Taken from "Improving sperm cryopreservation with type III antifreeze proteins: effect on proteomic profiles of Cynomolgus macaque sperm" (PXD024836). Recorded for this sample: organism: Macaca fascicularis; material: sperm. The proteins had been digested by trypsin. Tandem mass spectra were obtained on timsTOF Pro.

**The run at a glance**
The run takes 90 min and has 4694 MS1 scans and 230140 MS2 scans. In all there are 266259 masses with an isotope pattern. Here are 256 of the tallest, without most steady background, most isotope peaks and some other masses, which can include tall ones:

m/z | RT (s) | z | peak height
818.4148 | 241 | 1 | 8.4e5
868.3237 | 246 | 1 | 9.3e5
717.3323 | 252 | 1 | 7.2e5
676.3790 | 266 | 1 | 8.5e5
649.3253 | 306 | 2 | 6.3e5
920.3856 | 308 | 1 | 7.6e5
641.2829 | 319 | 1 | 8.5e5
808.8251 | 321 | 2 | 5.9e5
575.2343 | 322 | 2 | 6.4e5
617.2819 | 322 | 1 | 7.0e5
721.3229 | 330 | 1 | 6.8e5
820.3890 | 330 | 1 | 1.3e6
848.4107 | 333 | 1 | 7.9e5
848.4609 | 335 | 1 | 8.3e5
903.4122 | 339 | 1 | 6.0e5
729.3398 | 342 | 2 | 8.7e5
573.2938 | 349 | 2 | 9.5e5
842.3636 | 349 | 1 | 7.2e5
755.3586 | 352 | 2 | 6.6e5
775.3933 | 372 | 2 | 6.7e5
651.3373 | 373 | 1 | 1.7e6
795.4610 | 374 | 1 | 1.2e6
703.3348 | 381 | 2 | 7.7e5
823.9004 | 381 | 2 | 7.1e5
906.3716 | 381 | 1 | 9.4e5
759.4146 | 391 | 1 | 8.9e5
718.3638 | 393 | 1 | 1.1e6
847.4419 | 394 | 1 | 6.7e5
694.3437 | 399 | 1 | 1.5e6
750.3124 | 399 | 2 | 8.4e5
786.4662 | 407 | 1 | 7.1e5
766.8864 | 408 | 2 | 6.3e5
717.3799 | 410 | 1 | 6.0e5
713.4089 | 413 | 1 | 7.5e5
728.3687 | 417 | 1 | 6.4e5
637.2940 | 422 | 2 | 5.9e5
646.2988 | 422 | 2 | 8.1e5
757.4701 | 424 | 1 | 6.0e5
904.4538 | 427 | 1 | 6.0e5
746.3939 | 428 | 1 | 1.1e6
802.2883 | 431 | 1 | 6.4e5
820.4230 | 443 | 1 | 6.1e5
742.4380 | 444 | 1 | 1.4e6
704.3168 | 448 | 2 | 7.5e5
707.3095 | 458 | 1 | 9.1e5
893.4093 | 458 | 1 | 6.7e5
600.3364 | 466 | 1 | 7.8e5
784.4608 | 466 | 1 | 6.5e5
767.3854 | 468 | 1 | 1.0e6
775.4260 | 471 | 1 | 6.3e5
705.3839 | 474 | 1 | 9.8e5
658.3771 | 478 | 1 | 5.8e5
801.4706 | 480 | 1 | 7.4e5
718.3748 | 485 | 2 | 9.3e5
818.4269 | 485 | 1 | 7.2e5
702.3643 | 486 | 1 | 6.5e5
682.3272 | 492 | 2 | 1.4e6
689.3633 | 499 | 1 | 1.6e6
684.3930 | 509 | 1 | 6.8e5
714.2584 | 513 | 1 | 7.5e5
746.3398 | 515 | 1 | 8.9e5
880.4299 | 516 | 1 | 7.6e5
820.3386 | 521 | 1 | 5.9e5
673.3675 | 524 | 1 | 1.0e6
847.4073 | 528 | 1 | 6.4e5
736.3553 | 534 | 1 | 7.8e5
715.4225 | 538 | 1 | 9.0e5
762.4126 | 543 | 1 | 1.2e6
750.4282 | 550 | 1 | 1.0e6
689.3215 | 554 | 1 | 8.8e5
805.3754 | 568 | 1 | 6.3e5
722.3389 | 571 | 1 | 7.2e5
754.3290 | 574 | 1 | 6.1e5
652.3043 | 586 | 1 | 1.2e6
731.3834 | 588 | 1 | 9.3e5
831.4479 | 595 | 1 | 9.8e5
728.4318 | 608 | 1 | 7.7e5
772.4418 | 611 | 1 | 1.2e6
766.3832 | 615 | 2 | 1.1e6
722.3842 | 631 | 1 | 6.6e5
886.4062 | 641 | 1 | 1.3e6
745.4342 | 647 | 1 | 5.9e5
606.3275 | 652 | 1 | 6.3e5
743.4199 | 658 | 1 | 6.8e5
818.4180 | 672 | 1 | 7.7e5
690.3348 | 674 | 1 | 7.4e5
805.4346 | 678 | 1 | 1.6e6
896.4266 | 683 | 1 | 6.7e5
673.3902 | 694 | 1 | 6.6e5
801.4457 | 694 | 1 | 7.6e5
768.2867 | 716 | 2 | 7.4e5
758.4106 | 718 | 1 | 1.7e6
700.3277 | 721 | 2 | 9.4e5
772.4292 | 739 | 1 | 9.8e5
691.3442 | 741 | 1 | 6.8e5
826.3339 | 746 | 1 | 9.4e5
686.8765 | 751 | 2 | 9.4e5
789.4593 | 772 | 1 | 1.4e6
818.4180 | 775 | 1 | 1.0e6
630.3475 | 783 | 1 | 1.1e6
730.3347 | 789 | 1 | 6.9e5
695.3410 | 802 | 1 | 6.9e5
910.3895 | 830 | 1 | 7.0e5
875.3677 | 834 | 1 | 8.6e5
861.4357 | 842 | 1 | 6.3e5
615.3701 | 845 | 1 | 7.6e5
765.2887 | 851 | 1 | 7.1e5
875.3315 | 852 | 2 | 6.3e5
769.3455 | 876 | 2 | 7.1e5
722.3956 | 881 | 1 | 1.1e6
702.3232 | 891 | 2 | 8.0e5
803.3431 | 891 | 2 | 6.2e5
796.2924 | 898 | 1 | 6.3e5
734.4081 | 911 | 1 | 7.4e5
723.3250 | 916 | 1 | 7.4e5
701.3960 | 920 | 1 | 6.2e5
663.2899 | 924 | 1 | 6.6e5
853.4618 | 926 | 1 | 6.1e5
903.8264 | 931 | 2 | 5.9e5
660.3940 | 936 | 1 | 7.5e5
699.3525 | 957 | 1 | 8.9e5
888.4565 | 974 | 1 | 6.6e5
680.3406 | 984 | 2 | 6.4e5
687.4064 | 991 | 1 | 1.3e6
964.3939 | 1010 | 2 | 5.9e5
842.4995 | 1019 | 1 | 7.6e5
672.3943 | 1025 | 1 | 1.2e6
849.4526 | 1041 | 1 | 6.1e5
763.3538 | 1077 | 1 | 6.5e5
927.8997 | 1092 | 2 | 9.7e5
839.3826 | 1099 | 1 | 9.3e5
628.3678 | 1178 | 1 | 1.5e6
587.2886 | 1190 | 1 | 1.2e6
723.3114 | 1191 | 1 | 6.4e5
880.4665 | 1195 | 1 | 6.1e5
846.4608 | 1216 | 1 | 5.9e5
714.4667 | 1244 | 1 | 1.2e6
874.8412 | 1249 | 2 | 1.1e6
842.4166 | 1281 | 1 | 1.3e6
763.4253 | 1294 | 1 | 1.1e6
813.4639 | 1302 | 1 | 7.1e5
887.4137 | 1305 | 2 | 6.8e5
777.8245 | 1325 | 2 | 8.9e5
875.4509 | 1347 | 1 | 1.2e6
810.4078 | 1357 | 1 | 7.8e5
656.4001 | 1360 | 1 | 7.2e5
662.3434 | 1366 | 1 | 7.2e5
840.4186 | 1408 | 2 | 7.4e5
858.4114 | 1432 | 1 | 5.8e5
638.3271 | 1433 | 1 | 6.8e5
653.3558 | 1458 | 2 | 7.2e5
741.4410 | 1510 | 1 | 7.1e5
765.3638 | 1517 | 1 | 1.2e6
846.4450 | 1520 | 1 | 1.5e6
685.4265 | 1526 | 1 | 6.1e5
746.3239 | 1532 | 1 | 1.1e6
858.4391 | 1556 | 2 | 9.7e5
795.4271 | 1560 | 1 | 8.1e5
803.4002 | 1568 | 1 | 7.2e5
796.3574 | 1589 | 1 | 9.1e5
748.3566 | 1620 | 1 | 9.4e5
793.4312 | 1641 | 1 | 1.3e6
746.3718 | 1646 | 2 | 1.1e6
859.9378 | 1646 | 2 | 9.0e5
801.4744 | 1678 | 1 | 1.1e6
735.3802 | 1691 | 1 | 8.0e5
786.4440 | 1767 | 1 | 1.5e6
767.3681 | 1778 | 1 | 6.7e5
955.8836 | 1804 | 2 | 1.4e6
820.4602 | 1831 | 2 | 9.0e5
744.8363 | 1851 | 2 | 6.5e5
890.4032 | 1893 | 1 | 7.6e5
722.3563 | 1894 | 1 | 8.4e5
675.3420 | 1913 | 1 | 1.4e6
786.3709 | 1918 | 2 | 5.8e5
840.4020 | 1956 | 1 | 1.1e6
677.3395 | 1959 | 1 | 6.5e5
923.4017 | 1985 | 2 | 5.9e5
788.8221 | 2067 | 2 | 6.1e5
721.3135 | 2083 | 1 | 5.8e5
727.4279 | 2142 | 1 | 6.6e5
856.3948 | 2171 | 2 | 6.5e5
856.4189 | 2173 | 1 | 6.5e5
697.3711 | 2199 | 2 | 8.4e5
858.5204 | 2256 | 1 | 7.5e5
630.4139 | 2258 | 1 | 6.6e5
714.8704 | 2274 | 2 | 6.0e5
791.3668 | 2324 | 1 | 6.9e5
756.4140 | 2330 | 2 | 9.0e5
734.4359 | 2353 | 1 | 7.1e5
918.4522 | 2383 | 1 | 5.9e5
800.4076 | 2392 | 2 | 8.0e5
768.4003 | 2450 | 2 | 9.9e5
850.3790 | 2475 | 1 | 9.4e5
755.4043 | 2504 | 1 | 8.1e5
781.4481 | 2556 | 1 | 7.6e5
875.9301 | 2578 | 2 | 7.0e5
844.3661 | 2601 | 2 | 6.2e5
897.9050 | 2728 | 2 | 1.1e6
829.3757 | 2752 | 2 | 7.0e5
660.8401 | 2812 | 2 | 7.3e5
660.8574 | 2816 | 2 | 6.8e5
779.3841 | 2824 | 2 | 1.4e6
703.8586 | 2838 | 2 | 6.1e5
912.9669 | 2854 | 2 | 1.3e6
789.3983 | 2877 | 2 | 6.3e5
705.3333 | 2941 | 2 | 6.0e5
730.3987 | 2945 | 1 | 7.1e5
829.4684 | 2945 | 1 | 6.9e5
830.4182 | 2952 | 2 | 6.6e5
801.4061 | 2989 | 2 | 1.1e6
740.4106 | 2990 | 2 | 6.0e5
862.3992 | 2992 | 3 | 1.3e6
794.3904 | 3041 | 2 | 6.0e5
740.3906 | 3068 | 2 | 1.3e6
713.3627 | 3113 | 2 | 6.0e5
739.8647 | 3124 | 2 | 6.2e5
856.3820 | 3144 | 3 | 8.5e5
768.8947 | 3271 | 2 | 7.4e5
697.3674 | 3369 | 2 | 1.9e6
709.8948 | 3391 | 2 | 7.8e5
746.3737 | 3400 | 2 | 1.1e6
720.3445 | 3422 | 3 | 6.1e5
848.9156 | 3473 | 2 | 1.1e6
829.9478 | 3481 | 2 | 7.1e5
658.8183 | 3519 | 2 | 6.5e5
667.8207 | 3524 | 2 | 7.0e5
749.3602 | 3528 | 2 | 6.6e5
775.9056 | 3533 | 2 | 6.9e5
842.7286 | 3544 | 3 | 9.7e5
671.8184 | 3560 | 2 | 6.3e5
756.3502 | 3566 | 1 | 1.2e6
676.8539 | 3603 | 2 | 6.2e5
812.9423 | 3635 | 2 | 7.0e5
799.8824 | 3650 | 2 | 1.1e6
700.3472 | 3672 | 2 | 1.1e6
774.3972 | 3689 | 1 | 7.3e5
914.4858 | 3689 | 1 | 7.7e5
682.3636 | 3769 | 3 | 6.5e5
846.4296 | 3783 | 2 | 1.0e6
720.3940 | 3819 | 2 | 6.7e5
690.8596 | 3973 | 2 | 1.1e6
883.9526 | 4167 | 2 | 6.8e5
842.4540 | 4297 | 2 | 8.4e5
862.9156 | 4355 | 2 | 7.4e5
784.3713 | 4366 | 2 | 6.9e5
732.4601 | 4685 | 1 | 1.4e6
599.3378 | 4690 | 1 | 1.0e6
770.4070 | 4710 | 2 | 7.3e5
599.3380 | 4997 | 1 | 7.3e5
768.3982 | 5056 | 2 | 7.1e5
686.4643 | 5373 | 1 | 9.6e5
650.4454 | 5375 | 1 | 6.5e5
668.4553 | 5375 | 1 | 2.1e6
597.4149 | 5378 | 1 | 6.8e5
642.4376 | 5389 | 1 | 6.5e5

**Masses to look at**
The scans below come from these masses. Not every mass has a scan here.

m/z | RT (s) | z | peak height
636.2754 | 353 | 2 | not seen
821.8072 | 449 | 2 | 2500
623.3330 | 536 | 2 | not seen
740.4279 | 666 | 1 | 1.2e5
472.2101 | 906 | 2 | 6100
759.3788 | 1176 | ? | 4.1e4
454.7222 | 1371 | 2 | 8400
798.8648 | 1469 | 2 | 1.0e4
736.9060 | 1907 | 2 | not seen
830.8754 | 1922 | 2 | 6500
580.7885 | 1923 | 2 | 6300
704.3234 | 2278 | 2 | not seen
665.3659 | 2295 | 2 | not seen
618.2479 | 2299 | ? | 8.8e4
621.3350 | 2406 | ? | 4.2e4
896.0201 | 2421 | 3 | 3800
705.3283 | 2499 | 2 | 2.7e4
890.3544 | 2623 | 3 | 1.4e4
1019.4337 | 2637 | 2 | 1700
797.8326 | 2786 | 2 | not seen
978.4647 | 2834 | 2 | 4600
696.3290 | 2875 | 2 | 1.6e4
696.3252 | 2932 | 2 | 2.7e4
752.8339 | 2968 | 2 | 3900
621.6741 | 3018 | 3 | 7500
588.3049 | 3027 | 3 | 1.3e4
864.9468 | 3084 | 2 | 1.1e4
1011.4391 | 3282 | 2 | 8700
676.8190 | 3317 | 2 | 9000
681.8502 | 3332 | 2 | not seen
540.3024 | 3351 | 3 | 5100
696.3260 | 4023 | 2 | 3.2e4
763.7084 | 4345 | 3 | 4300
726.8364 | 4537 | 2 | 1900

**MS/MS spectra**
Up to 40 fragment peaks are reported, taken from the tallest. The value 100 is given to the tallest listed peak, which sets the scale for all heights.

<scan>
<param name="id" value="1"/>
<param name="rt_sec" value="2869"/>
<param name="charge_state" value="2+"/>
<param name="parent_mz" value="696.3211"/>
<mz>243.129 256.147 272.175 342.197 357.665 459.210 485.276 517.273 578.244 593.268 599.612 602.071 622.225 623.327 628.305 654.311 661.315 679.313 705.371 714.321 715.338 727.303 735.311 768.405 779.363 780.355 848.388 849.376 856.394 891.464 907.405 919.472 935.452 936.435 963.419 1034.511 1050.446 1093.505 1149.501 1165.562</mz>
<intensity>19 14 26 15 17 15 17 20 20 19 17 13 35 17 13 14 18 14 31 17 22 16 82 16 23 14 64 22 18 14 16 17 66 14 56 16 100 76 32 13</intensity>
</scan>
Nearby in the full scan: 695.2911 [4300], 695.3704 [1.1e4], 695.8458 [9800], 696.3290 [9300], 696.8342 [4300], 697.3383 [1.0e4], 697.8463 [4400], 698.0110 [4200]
Peak annotations: y5 622.225, y6 +I 735.311, y7 +L 848.388, y8 +D 963.419, y9 +S 1050.446, y10 +V 1149.501, b2 +EI 243.129, b3 +V 342.197
Putative peptide: EIVSDLIDS(-h2o)C(cam)MK, tentative, 45%; else EIVSDLID(-h2o)SC(cam)MK, tentative, 45%

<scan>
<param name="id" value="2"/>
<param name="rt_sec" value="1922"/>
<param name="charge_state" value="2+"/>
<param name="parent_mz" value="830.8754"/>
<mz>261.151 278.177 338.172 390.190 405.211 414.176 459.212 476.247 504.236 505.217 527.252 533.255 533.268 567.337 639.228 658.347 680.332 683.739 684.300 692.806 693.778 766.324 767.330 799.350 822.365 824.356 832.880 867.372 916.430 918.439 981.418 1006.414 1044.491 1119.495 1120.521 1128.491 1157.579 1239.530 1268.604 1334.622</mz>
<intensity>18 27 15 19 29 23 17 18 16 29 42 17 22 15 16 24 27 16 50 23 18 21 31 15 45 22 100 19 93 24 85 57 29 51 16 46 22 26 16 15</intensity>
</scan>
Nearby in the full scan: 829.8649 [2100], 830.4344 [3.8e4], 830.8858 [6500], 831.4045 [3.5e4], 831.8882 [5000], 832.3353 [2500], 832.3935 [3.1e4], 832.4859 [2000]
Peak annotations: y2 +NK 261.151, y3 +E 390.190, y4 +D 505.217, y6 +NF 766.324, y7 +T 867.372, y8 +N 981.418, y9 +F 1128.491, y11^2 +QQ 692.806, b3 +YLQ 405.211, b4 +Q 533.268, b5 +F 680.332, y10-NH3 1239.530, y11-NH3^2 684.300, prec-NH3^2 822.365
Putative peptide: YLQQFNTNFDENK, confident, 99%

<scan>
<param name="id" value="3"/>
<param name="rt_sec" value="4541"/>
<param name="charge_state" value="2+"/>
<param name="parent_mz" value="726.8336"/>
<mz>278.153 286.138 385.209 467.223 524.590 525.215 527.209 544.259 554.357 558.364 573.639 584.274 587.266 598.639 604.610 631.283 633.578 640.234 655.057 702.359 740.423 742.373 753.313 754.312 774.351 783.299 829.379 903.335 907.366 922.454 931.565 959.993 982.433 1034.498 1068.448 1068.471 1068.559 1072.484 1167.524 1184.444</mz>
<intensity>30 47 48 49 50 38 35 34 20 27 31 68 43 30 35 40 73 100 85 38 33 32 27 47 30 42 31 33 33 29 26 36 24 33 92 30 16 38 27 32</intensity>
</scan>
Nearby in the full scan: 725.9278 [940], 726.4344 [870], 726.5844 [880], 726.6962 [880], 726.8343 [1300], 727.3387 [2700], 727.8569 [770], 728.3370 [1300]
Peak annotations: y2 +MK 278.153, y4 +SC(cam) 525.215, y5 +D 640.234, y6 +I 753.313, y9 +SDL 1068.471, y10 +V 1167.524, y10^2 584.274, b2 +(carb)-EI 286.138, b3 +V 385.209, b5 +SD 587.266
Putative peptide: (carb)-EIVSDLIDSC(cam)MK, fairly confident, 90%

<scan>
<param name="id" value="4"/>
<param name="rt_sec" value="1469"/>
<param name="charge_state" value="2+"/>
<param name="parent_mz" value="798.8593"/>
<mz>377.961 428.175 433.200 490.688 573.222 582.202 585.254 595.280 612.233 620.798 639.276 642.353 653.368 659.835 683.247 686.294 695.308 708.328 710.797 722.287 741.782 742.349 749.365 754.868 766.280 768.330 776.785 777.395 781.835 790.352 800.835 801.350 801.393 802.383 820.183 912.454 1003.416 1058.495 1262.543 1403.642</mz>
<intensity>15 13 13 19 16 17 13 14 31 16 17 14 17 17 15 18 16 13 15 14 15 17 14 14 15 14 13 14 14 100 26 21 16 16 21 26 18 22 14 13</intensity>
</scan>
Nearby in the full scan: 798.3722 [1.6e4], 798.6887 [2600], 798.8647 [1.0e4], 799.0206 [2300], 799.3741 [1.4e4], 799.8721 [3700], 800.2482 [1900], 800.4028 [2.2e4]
Peak annotations: y8 1058.495, b8^2 428.175, prec-NH3^2 790.352
Putative peptide: GHTQDTNTFFLC(cam)R, tentative, 60%; else other, tentative, 40%

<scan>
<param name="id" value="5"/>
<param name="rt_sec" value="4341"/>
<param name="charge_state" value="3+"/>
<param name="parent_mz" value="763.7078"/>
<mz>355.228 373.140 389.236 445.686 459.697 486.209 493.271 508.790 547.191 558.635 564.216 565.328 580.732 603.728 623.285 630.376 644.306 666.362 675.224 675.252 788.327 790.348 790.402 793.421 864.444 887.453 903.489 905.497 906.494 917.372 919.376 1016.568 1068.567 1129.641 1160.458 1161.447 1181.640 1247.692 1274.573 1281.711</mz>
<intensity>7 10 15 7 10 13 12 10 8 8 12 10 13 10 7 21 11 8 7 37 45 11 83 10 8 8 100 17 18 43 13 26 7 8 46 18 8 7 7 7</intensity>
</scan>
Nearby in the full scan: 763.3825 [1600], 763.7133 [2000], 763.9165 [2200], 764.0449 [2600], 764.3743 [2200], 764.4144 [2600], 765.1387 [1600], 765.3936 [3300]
Peak annotations: y3 +ELK 389.236, y5 +QL 630.376, y6 +C(cam) 790.402, y7 +L 903.489, y8 +L 1016.568, y8^2 508.790, y9 +L 1129.641, y9^2 565.328, b4 547.191, b5 +Q 675.252, b6 +L 788.327, b7 +E 917.372, b9 +QD 1160.458, b9^2 580.732
Putative peptide: HMYDQLEQDLLLC(cam)QLELK, confident, 99%

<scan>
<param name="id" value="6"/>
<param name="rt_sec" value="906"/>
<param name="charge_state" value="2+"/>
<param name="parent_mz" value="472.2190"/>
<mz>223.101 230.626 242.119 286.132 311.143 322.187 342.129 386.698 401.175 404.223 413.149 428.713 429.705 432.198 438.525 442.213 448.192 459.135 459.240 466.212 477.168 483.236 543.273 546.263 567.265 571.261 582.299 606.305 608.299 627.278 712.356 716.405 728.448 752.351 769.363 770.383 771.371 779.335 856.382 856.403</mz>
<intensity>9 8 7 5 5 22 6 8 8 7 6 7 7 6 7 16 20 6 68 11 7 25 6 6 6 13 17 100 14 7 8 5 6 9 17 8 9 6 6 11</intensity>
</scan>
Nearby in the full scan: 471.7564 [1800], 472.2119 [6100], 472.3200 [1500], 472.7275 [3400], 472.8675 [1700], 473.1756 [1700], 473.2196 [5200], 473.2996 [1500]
Peak annotations: y2 +FR 322.187, y3 +H 459.240, y4 +F 606.305, y5 +Y 769.363, y6 +S 856.403, y6^2 428.713, y3-NH3 442.213, y5-NH3 752.351, internal FHF 432.198, internal YFH 448.192
Putative peptide: SSYFHFR, confident, 99%

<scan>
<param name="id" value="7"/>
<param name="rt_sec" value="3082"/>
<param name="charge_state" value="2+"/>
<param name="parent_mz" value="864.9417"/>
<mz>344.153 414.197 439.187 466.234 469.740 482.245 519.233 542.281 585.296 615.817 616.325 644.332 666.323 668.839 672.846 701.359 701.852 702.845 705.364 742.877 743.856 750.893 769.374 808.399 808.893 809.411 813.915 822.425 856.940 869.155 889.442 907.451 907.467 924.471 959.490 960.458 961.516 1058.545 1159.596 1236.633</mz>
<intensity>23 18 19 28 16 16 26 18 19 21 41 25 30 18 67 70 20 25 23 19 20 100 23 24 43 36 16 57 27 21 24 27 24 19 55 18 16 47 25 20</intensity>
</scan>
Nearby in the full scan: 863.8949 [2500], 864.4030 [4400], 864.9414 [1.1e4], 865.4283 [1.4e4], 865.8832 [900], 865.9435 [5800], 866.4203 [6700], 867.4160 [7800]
Peak annotations: y7 822.425, y8 +H 959.490, y9 +V 1058.545, y10 +T 1159.596, y11^2 +A 615.817, y12^2 +G 644.332, y13^2 +G 672.846, y14^2 +G 701.359, y15^2 +V 750.893, y16^2 +D 808.399, b10 907.467, b10-H2O 889.442, internal TVHQ 466.234
Putative peptide: LDVGGGATVHQVTEAFK, confident, 99%

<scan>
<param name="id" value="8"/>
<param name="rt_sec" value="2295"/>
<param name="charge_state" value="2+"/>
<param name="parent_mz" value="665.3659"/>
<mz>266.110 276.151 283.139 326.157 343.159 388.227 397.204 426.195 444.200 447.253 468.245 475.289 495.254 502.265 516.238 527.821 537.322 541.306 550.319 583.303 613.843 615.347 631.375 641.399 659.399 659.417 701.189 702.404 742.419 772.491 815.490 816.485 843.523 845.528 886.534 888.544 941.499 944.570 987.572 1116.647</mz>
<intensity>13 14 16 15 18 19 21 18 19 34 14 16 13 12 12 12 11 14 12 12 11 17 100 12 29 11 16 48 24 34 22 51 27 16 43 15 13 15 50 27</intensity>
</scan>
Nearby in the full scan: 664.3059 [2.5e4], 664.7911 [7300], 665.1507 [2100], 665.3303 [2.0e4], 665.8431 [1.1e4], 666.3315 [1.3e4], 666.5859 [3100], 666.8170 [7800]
Peak annotations: y2 +EK 276.151, y3 +K(carb) 447.253, y5 +LA 631.375, y6 +A 702.404, y7 +L 815.490, y8 +A 886.534, y9 +T 987.572, b3 +DVQ 343.159, b4 +T 444.200, b4-H2O 426.195, b11-H2O^2 583.303
Putative peptide: DVQTALALAK(carb)EK, leaning, 80%; else DVQTALALAKEK(carb), doubtful, 5%

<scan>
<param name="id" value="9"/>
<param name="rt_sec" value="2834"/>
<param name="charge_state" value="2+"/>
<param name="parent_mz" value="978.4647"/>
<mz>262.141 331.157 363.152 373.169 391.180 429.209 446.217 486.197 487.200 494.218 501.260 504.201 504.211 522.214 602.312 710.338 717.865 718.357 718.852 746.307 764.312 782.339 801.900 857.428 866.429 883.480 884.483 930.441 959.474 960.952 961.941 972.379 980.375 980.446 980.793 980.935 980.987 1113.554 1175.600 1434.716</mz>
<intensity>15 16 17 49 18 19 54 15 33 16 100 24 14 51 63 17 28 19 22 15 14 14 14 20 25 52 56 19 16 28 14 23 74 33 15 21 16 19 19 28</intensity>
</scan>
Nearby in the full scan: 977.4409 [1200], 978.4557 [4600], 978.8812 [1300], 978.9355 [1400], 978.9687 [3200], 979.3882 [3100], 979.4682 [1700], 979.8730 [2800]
Peak annotations: y4 501.260, y5 +T 602.312, y8 +PAL 883.480, y12 1434.716, y12^2 717.865, b4 391.180, b5 +M 522.214, b7 +PY 782.339, b4-H2O 373.169, b5-H2O 504.211, b7-H2O 764.312, a3 262.141, y8 iso1 884.483
Putative peptide: TTSTMPYQYPALTPEQK, fairly confident, 90%

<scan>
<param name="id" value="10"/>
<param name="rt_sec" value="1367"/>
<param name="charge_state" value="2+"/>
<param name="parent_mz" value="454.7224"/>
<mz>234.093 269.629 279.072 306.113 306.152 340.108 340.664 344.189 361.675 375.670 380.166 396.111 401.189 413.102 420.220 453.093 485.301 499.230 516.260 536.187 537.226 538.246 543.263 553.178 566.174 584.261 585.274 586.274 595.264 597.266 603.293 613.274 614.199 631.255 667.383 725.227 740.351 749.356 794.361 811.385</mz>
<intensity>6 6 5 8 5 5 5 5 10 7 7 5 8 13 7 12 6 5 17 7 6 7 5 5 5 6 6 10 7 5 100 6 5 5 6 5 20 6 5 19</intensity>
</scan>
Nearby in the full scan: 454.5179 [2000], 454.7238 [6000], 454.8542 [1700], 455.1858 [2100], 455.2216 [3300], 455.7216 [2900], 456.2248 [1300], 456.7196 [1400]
Peak annotations: y4 516.260, y5 +S 603.293, y6 +H 740.351, y7 +A 811.385, b3 +PAH 306.152, b6 +SGF 597.266, y4-NH3 499.230, y6-H2O^2 361.675, y7-NH3 794.361
Putative peptide: PAHSGFHR, confident, 99%

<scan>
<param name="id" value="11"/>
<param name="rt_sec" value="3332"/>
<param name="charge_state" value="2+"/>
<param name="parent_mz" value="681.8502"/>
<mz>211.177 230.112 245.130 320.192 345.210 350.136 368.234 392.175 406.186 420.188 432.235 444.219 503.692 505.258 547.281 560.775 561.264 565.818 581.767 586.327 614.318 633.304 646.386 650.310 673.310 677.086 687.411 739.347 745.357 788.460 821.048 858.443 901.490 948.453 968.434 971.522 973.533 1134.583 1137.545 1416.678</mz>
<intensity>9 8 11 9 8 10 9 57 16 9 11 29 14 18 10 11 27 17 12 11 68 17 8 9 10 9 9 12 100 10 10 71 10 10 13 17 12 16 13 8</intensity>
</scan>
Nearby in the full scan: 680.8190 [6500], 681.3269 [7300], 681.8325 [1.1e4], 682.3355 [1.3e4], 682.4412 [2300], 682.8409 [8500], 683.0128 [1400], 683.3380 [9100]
Peak annotations: y4 444.219, y6 +GI 614.318, y7 +M 745.357, y8 +L 858.443, y9 +L 971.522, y10 +Y 1134.583, b3 +VEY 392.175, b4 +L 505.258, internal LM 245.130
Putative peptide: VEYLLMGIPGDR, confident, 99%

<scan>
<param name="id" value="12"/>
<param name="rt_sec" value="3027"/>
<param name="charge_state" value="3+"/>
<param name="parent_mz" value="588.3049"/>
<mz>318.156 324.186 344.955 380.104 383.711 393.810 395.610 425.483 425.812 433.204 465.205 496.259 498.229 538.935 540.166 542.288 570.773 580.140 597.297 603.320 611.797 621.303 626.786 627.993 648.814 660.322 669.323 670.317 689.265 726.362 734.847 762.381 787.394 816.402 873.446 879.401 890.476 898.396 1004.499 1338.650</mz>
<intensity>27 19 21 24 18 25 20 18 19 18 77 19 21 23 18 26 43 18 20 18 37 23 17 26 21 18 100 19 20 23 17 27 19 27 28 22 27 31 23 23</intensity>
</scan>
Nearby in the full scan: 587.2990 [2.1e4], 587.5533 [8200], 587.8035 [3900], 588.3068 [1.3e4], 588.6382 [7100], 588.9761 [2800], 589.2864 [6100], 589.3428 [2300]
Peak annotations: y4 542.288, y7 +TVM 873.446, y11^2 669.323, b8 890.476, b9^2 +T 496.259, y10-H2O^2 611.797, y11-H2O^2 660.322, y14-H2O^2 816.402, b13-H2O^2 726.362, internal TVMT 433.204, internal PTHE 465.205
Putative peptide: IQAIPTHETVMTFFK, fairly confident, 90%

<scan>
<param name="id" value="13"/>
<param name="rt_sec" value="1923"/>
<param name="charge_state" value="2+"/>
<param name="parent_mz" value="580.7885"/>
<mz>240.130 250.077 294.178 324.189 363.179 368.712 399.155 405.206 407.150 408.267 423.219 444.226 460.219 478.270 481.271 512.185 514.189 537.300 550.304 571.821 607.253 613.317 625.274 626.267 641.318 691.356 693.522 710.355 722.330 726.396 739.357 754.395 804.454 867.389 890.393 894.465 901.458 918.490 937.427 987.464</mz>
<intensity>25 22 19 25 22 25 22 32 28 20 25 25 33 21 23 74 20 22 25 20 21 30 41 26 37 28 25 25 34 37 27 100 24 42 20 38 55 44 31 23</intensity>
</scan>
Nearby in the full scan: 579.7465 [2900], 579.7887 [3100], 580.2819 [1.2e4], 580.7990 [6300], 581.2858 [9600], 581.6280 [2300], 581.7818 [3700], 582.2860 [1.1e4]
Peak annotations: y2 +FK 294.178, y3 +E 423.219, y7 894.465, b4 512.185, b5 +L 625.274, b7 +LE 867.389, y3-H2O 405.206, b5-H2O 607.253
Putative peptide: HEMNLLEFK, confident, 99%

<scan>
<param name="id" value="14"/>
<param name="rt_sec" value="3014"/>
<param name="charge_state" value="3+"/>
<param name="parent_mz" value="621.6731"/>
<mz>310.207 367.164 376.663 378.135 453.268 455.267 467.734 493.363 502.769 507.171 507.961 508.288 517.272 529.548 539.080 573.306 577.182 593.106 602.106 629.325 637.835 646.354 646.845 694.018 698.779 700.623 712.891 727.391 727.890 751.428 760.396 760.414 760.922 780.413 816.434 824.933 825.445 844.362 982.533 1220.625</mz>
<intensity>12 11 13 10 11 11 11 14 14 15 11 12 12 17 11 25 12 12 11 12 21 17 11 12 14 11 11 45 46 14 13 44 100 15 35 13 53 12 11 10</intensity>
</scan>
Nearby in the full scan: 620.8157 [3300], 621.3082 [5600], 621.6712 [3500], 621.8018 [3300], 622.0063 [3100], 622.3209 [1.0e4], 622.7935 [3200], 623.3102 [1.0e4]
Peak annotations: y13^2 760.414, y14^2 +E 824.933, y11-H2O^2 646.354, y11-NH3^2 646.845, y13-H2O^2 751.428, y14-NH3^2 816.434
Putative peptide: TLEPLQLSHDQLLEVK, tentative, 60%; else other, tentative, 40%

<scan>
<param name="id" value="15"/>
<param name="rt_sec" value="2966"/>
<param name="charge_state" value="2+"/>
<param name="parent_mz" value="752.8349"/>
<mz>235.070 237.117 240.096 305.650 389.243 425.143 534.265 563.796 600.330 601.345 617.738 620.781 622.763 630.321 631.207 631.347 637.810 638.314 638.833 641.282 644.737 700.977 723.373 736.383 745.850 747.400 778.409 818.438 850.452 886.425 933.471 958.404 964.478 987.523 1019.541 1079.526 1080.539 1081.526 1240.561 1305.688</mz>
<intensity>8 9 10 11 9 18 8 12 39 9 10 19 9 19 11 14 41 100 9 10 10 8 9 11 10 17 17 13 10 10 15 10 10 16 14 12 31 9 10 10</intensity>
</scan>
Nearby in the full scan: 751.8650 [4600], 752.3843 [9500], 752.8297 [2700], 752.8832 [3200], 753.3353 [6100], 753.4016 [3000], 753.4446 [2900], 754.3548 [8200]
Peak annotations: y3 +IEK 389.243, y5 +PN 600.330, y6 +F 747.400, y7 +A 818.438, y8 +D 933.471, y9 +F 1080.539, y10 +C(cam) 1240.561, y10^2 620.781, b3 +TYC(cam) 425.143
Putative peptide: TYC(cam)FDAFPNIEK, confident, 99%

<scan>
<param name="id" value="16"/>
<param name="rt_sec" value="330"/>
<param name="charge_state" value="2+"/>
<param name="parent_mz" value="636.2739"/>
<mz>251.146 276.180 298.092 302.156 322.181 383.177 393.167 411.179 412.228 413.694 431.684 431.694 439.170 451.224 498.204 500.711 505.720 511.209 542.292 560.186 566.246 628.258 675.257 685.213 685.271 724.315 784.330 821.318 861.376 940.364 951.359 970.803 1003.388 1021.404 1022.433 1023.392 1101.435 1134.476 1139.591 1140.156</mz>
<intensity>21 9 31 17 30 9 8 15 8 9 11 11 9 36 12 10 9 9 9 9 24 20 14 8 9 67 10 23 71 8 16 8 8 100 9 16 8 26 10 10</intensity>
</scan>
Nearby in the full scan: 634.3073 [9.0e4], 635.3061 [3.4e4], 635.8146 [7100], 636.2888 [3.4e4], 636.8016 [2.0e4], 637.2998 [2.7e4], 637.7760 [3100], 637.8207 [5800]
Peak annotations: y2 +FR 322.181, y3 +E 451.224, y4 +D 566.246, y6 +SA 724.315, y7 +H 861.376, y8 +C(cam) 1021.404, y8^2 511.209, y9 +L 1134.476, b2 +HL 251.146, b3 +C(cam) 411.179, b7 821.318, y8-H2O 1003.388, b3-H2O 393.167, a3 383.177, internal C(cam)H 298.092, internal LC(cam)HS 498.204
Putative peptide: HLC(cam)HSADEFR, confident, 99%

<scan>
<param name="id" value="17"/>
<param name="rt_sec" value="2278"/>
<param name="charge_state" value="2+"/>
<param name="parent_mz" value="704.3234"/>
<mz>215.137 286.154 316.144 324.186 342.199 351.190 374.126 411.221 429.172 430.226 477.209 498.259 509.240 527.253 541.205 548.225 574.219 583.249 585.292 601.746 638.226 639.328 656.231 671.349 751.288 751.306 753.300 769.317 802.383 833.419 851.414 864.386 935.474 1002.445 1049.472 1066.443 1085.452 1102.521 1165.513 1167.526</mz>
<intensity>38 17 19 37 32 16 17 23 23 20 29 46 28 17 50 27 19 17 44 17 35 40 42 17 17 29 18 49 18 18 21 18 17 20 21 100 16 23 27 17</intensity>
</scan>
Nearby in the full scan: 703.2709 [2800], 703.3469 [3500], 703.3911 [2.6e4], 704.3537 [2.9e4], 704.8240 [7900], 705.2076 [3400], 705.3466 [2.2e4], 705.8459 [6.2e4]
Peak annotations: y4 541.205, y5 +D 656.231, y6 +I 769.317, y9 +SD(-h2o)L 1066.443, y10 +V 1165.513, b3 +EIV 342.199, b6 +SD(-h2o)L 639.328, y4-CH4SO 477.209, y5-H2O 638.226, y6-H2O 751.306, y7-H2O 864.386, y9-CH4SO 1002.445, b3-H2O 324.186, b4-H2O 411.221, a2 215.137, internal IDS 316.144
Putative peptide: EIVSD(-h2o)LIDSC(cam)M(ox)K, doubtful, 30%; else EIVS(-h2o)DLIDSC(cam)M(ox)K, doubtful, 15%; else EIVSDLID(-h2o)SC(cam)M(ox)K, doubtful, 10%; else other, tentative, 45%

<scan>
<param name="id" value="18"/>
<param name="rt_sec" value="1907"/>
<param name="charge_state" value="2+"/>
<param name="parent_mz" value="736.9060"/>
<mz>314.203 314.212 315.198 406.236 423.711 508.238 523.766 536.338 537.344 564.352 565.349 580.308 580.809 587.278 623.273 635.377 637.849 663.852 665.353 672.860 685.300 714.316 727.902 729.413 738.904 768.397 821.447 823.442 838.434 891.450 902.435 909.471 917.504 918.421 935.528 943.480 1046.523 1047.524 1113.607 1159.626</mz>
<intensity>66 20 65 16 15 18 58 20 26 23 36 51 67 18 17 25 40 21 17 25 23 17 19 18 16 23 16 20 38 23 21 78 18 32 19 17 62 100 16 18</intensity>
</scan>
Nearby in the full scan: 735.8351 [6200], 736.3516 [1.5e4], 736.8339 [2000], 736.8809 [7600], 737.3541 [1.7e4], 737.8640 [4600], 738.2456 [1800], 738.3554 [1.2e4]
Peak annotations: y3 +PAK 315.198, y8 838.434, y9 +A 909.471, y10 +H 1046.523, y10^2 523.766, y11 +L 1159.626, y11^2 580.308, b3 +SLI 314.212, b5 +LH 564.352, b6 +A 635.377, b8 +AD 821.447, b13^2 663.852, y9-H2O 891.450, prec-H2O^2 727.902, y11^2 iso1 580.809
Putative peptide: SLILHAADISHPAK, confident, 99%

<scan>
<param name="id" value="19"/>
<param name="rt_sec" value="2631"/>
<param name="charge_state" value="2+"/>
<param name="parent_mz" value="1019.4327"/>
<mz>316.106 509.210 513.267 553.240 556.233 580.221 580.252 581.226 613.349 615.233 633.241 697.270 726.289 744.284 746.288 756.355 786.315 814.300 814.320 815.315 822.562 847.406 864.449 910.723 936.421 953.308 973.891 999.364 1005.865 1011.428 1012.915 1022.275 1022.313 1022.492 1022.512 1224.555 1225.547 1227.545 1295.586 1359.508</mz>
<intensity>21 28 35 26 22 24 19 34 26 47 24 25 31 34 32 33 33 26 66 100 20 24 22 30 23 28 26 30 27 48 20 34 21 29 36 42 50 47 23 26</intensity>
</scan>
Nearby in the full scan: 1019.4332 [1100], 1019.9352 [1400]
Peak annotations: y10 1224.555, y11 +A 1295.586, b5 580.221, b7 +YA 814.320, y10 iso1 1225.547
Putative peptide: YSEAEYAPPM(ox)YIAEMEK, tentative, 45%; else YSEAEYAPPMYIAEM(ox)EK, doubtful, 15%; else other, tentative, 40%

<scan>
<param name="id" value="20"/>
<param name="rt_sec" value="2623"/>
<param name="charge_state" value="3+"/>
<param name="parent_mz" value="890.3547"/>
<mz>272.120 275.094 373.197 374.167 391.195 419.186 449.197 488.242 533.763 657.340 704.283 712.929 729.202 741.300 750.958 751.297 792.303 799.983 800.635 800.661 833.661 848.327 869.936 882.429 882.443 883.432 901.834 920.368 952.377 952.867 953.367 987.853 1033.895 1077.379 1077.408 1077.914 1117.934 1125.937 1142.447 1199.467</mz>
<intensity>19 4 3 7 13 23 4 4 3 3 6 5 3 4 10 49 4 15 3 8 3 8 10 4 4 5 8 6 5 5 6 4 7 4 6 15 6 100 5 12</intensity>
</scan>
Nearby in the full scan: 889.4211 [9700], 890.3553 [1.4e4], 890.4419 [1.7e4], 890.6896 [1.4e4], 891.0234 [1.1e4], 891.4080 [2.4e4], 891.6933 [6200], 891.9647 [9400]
Peak annotations: y5 704.283, y7 +GS 848.327, y15^2 901.834, y17^2 +YT 1033.895, y18^2 +S 1077.408, y19^2 +P 1125.937, y20^2 +F 1199.467, y20^3 799.983, b3 +GDV 272.120, b4 +F 419.186, a4 391.195, internal PSYT 449.197, y18^2 iso1 1077.914
Putative peptide: GDVFPSYTC(cam)TC(cam)LEGYAGSHC(cam)EMK, fairly confident, 90%

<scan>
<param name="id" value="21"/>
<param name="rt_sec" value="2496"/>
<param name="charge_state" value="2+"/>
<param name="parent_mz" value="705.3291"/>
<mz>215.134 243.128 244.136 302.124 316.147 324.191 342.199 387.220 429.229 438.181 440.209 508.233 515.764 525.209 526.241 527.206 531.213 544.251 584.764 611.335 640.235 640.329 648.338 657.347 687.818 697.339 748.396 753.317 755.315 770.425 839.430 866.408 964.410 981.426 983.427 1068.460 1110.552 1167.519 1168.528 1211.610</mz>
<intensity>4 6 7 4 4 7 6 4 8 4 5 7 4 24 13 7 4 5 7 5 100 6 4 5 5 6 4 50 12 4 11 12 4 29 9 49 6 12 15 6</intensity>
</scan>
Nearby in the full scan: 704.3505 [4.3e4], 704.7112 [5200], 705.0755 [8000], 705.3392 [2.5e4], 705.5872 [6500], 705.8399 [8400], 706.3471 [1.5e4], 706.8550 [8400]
Against scan 3, this peptide measures about 43.01 Da lighter. Shared peaks include that scan's y4, y5, y6, y9 and y10. Shifted by that mass: scan 3's b2 to 243.128, b3 to 342.199, b5 to 544.251.
Peak annotations: y3 +C(cam)MK 438.181, y4 +S 525.209, y5 +D 640.235, y6 +I 753.317, y7 +L 866.408, y8 +D 981.426, y9 +S 1068.460, y10 +V 1167.519, b2 +EI 243.128, b3 +V 342.199, b4 +S 429.229, b5 +D 544.251, b6 +L 657.347, b7 +I 770.425, y8-NH3 964.410, b3-H2O 324.191, b5-H2O 526.241, a2 215.134, internal SDL 316.147, y10 iso1 1168.528
Putative peptide: EIVSDLIDSC(cam)MK, confident, 99%

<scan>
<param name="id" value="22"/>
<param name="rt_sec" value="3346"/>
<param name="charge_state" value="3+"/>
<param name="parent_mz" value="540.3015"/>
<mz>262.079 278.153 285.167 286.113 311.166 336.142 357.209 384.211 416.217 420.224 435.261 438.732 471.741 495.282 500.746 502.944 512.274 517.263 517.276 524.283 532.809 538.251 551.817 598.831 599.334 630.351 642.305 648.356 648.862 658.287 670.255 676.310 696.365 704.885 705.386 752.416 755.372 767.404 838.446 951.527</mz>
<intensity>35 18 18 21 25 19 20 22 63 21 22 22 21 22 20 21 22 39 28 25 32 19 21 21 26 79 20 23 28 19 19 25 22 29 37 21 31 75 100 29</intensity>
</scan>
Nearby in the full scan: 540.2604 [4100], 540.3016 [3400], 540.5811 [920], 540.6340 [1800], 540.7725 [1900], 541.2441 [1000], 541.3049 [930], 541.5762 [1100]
Peak annotations: y4 416.217, y5 +T 517.276, y6 +L 630.351, y7 +H 767.404, y7^2 384.211, y8 +A 838.446, y9 +L 951.527, y10^2 +L 532.809, y13^2 +NVM 704.885, b9^2 495.282, b10^2 +L 551.817, y13-NH3^2 696.365, y13^2 iso1 705.386
Putative peptide: IPNVMLLAHLTPGSR, confident, 99%

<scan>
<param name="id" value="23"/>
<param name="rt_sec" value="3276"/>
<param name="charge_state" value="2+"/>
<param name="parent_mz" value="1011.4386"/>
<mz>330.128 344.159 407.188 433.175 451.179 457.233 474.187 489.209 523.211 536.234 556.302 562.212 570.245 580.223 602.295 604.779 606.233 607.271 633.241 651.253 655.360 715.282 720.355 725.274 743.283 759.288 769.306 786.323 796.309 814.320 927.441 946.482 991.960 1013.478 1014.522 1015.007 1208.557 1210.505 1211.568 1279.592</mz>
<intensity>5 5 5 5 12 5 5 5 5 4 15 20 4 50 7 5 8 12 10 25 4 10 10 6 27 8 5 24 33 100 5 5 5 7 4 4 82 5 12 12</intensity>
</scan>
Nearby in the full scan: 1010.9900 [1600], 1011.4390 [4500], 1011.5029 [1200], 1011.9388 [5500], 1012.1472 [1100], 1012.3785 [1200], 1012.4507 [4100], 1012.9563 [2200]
Peak annotations: y3 +MEK 407.188, y4 +E 536.234, y5 +A 607.271, y6 +I 720.355, y10 1208.557, y10^2 604.779, y11 +A 1279.592, b4 451.179, b5 +E 580.223, b6 +Y 743.283, b7 +A 814.320, b5-H2O 562.212, b6-H2O 725.274, b7-H2O 796.309, a7 786.323, internal EAE 330.128, internal PPMYI 602.295
Putative peptide: YSEAEYAPPMYIAEMEK, confident, 99%

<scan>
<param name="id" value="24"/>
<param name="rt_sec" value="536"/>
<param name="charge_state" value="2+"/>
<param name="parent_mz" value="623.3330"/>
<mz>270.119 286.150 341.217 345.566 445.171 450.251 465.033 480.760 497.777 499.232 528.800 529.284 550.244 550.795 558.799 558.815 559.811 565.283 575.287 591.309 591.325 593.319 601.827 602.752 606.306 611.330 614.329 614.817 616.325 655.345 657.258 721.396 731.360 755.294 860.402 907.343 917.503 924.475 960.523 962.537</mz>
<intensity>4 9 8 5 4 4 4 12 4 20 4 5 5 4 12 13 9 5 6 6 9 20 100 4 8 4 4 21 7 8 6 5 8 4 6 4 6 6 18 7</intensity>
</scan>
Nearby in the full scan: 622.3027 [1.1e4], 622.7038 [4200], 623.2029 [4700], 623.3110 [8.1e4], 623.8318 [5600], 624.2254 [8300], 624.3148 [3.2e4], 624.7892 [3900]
Peak annotations: y5 591.325, y8 +PTK(carb) 960.523, y8^2 480.760, y9^2 +R 558.815, b2 +ER 286.150, b5 +PTK(carb) 655.345, b8 +PTA 924.475, prec-H2O^2 614.329, prec-NH3^2 614.817
Putative peptide: ERPTK(carb)PTAFR, tentative, 40%; else other, tentative, 60%

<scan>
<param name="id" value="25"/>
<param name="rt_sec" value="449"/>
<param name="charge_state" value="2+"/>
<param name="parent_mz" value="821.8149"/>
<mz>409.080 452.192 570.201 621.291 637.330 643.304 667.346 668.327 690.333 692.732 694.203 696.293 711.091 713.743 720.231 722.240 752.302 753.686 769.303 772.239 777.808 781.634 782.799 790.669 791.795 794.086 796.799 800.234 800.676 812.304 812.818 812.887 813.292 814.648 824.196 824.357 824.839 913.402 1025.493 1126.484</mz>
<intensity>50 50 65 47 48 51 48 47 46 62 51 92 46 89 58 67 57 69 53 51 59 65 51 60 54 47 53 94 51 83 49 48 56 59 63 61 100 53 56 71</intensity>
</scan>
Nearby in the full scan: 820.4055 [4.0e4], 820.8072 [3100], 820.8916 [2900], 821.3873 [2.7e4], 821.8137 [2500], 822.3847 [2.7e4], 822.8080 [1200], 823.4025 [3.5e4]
Peak annotations: no assignments
Putative peptide: not identified

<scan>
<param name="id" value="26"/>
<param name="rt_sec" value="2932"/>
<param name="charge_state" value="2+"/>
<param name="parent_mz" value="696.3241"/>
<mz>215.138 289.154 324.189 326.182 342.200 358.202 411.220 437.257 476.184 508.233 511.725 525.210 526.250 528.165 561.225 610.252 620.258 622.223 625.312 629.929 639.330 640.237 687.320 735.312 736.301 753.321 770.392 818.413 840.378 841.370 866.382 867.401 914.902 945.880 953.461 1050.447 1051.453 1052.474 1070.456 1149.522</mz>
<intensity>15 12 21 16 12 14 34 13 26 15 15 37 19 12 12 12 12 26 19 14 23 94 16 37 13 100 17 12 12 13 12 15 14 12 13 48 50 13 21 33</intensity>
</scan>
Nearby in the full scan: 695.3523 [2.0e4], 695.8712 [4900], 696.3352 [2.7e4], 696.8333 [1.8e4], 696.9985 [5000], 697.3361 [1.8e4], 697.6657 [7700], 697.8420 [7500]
Compared with scan 21, the neutral mass is about 18.01 Da lighter. Recurring here: that scan's b3, y4, y5 and y6. Shifted by that mass: that scan's b5 to 526.250, b6 to 639.330, y9 to 1050.447, y10 to 1149.522.
Peak annotations: y4 525.210, y5 +D 640.237, y6 +I 753.321, y9 +SD(-h2o)L 1050.447, y10 +V 1149.522, b3 +EIV 342.200, b5 +SD(-h2o) 526.250, b6 +L 639.330, y5-H2O 622.223, y6-H2O 735.312, y6-NH3 736.301, b3-H2O 324.189, b4-H2O 411.220, b5-H2O 508.233, a2 215.138, prec-H2O^2 687.320, y9 iso1 1051.453
Putative peptide: EIVSD(-h2o)LIDSC(cam)MK, tentative, 55%; else EIVS(-h2o)DLIDSC(cam)MK, doubtful, 30%

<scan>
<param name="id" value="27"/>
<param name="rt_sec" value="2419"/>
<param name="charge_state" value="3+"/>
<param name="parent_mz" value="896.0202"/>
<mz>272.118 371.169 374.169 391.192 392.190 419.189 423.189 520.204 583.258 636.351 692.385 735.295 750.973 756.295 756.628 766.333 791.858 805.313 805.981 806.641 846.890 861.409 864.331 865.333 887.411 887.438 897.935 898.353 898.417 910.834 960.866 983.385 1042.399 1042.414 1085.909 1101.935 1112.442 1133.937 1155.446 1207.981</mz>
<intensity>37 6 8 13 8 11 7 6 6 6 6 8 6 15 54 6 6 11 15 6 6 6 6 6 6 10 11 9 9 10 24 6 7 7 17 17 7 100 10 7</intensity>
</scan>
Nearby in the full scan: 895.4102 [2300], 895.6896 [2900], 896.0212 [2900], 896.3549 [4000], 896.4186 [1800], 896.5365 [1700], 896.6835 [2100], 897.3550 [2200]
Peak annotations: y3 +EM(ox)K 423.189, y7 864.331, y10 +GYA 1155.446, y19^2 1133.937, y20^3 +F 805.313, b3 +GDV 272.118, b4 +F 419.189, b7 +PSY 766.333, y19-CH4SO^2 1101.935, a4 391.192, y7 iso1 865.333
Putative peptide: GDVFPSYTC(cam)TC(cam)LEGYAGSHC(cam)EM(ox)K picked at isotope +1, tentative, 60%; else other, tentative, 40%

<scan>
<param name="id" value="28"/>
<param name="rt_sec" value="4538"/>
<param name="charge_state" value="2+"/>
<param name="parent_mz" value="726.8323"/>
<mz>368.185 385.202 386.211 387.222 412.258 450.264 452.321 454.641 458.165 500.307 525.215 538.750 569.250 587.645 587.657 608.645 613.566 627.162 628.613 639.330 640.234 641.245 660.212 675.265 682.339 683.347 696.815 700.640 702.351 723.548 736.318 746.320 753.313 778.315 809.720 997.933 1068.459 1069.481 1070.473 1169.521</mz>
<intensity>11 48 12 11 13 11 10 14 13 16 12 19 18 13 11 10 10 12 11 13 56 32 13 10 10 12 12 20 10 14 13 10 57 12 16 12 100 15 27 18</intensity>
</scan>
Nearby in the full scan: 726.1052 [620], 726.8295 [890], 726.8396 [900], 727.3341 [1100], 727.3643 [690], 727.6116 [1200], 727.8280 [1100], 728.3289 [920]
Peak annotations: y4 525.215, y5 +D 640.234, y6 +I 753.313, y9 +SDL 1068.459, b3 +(carb)-EIV 385.202, b5-H2O 569.250, b6-H2O 682.339
Putative peptide: (carb)-EIVSDLIDSC(cam)MK, tentative, 40%; else other, tentative, 60%

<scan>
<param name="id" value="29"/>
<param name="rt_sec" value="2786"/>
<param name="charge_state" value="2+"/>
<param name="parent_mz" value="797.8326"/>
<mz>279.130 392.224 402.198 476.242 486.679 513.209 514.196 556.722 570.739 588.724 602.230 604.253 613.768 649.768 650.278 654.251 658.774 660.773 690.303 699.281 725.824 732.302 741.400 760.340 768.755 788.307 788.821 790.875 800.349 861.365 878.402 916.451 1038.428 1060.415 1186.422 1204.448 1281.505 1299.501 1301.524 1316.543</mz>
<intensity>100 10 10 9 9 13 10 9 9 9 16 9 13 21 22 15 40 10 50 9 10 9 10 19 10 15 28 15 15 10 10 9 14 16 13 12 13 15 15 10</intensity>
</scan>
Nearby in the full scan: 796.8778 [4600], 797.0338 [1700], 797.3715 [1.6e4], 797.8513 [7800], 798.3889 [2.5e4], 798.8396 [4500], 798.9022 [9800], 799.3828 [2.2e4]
Peak annotations: y2 +PY 279.130, y6 760.340, y8 +DY 1038.428, b11^2 602.230, b12 +L 1316.543, b12^2 658.774, y11-H2O^2 660.773, b7-H2O 654.251, b10-H2O^2 513.209, b11-NH3 1186.422, b12-NH3 1299.501, b12-H2O^2 649.768, prec-H2O^2 788.821
Putative peptide: QGAGGWDYAHC(cam)LPY, leaning, 70%; else other, doubtful, 30%

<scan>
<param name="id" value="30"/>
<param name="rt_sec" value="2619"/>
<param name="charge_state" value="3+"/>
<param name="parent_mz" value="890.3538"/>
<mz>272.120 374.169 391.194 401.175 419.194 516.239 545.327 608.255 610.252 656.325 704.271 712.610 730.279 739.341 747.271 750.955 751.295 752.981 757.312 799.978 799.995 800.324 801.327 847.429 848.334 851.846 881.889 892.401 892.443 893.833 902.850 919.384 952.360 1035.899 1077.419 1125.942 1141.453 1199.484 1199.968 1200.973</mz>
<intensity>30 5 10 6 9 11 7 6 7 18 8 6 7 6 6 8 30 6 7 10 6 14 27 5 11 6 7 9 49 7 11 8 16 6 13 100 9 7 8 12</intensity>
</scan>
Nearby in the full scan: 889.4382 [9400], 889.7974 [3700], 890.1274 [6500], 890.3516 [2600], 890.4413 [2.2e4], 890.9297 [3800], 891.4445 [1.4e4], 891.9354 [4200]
Same precursor as scan 20 and at about the same time. Shared peaks include scan 20's b3, b4, y5, y7, y18^2, y19^2 and y20^2.
Peak annotations: y5 704.271, y7 +GS 848.334, y8 +A 919.384, y16^2 952.360, y18^2 +SY 1077.419, y19^2 +P 1125.942, y20^2 +F 1199.484, b3 +GDV 272.120, b4 +F 419.194, b5 +P 516.239, b4-H2O 401.175, a4 391.194
Putative peptide: GDVFPSYTC(cam)TC(cam)LEGYAGSHC(cam)EMK, fairly confident, 90%

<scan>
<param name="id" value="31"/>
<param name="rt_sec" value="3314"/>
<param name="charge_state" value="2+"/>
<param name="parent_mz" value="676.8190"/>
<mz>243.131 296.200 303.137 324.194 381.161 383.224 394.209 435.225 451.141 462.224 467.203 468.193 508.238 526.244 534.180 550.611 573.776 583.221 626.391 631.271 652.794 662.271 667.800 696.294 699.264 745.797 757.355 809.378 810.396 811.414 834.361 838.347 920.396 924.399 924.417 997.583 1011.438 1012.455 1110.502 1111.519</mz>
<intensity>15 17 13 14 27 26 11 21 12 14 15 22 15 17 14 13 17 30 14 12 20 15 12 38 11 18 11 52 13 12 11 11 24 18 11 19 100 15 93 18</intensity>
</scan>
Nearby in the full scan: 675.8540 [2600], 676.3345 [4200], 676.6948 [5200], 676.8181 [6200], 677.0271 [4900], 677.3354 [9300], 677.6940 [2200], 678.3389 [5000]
Relative to scan 21, the neutral mass is about 57.02 Da lighter. Recurring here: that scan's b2. Shifted by that mass: that scan's y3 to 381.161, y4 to 468.193, y5 to 583.221, y6 to 696.294, y7 to 809.378.
Peak annotations: y3 +CMK 381.161, y4 +S 468.193, y5 +D 583.221, y6 +I 696.294, y7 +L 809.378, y8 +D 924.417, y9 +S 1011.438, y10 +V 1110.502, b2 +EI 243.131, b3-H2O 324.194, b5-H2O 526.244
Putative peptide: EIVSDLIDSCMK, confident, 99%

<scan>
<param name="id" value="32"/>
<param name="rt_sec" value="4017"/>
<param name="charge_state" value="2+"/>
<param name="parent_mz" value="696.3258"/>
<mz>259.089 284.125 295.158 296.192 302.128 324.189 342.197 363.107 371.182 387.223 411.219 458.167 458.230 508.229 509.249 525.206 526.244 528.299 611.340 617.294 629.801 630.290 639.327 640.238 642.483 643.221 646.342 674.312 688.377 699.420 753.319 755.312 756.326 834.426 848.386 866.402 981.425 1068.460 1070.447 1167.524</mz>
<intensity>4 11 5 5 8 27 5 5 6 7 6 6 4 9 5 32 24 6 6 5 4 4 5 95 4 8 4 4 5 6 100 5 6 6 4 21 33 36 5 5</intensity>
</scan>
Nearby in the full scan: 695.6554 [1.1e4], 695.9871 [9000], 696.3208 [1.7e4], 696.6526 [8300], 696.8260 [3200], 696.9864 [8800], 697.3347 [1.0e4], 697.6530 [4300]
Against scan 21, this peptide measures about 18.01 Da lighter. The peaks in common include scan 21's y4, y5, y6, y7, y8, y9 and y10. Shifted by that mass: that scan's b3 to 324.189, b4 to 411.219, b5 to 526.244, b6 to 639.327.
Peak annotations: y4 525.206, y5 +D 640.238, y6 +I 753.319, y7 +L 866.402, y8 +D 981.425, y9 +S 1068.460, y10 +V 1167.524, b3 +(pyro)-EIV 324.189, b4 +S 411.219, b5 +D 526.244, b6 +L 639.327, y7-H2O 848.386, b5-H2O 508.229, a3 296.192, internal DLI 342.197
Putative peptide: (pyro)-EIVSDLIDSC(cam)MK, leaning, 75%; else other, doubtful, 25%

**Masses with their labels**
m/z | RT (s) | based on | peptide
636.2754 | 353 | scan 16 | HLC(cam)HSADEFR
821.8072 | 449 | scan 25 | not assigned
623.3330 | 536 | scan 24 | ERPTK(carb)PTAFR (only a guess)
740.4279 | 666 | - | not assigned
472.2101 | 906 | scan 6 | SSYFHFR
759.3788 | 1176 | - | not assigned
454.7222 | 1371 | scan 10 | PAHSGFHR
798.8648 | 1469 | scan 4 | GHTQDTNTFFLC(cam)R (uncertain)
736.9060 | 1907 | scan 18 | SLILHAADISHPAK
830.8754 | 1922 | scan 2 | YLQQFNTNFDENK
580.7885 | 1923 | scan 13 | HEMNLLEFK
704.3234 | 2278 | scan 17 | EIVSD(-h2o)LIDSC(cam)M(ox)K (only a guess)
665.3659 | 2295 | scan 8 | DVQTALALAK(carb)EK (site uncertain)
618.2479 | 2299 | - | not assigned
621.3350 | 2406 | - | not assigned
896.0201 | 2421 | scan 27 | GDVFPSYTC(cam)TC(cam)LEGYAGSHC(cam)EM(ox)K picked at isotope +1 (uncertain)
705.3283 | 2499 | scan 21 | EIVSDLIDSC(cam)MK
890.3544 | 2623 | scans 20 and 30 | GDVFPSYTC(cam)TC(cam)LEGYAGSHC(cam)EMK
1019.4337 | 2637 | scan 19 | YSEAEYAPPM(ox)YIAEMEK (only a guess)
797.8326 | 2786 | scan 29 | QGAGGWDYAHC(cam)LPY (uncertain)
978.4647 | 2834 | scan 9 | TTSTMPYQYPALTPEQK
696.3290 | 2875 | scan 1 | EIVSDLIDS(-h2o)C(cam)MK (site uncertain)
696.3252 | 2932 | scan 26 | EIVSD(-h2o)LIDSC(cam)MK (site uncertain)
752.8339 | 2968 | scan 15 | TYC(cam)FDAFPNIEK
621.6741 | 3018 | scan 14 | TLEPLQLSHDQLLEVK (uncertain)
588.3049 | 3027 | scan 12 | IQAIPTHETVMTFFK
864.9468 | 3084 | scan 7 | LDVGGGATVHQVTEAFK
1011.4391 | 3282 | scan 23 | YSEAEYAPPMYIAEMEK
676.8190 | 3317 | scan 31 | EIVSDLIDSCMK
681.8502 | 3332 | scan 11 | VEYLLMGIPGDR
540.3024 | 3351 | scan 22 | IPNVMLLAHLTPGSR
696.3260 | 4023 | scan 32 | (pyro)-EIVSDLIDSC(cam)MK (uncertain)
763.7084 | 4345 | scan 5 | HMYDQLEQDLLLC(cam)QLELK
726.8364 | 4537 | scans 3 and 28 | (carb)-EIVSDLIDSC(cam)MK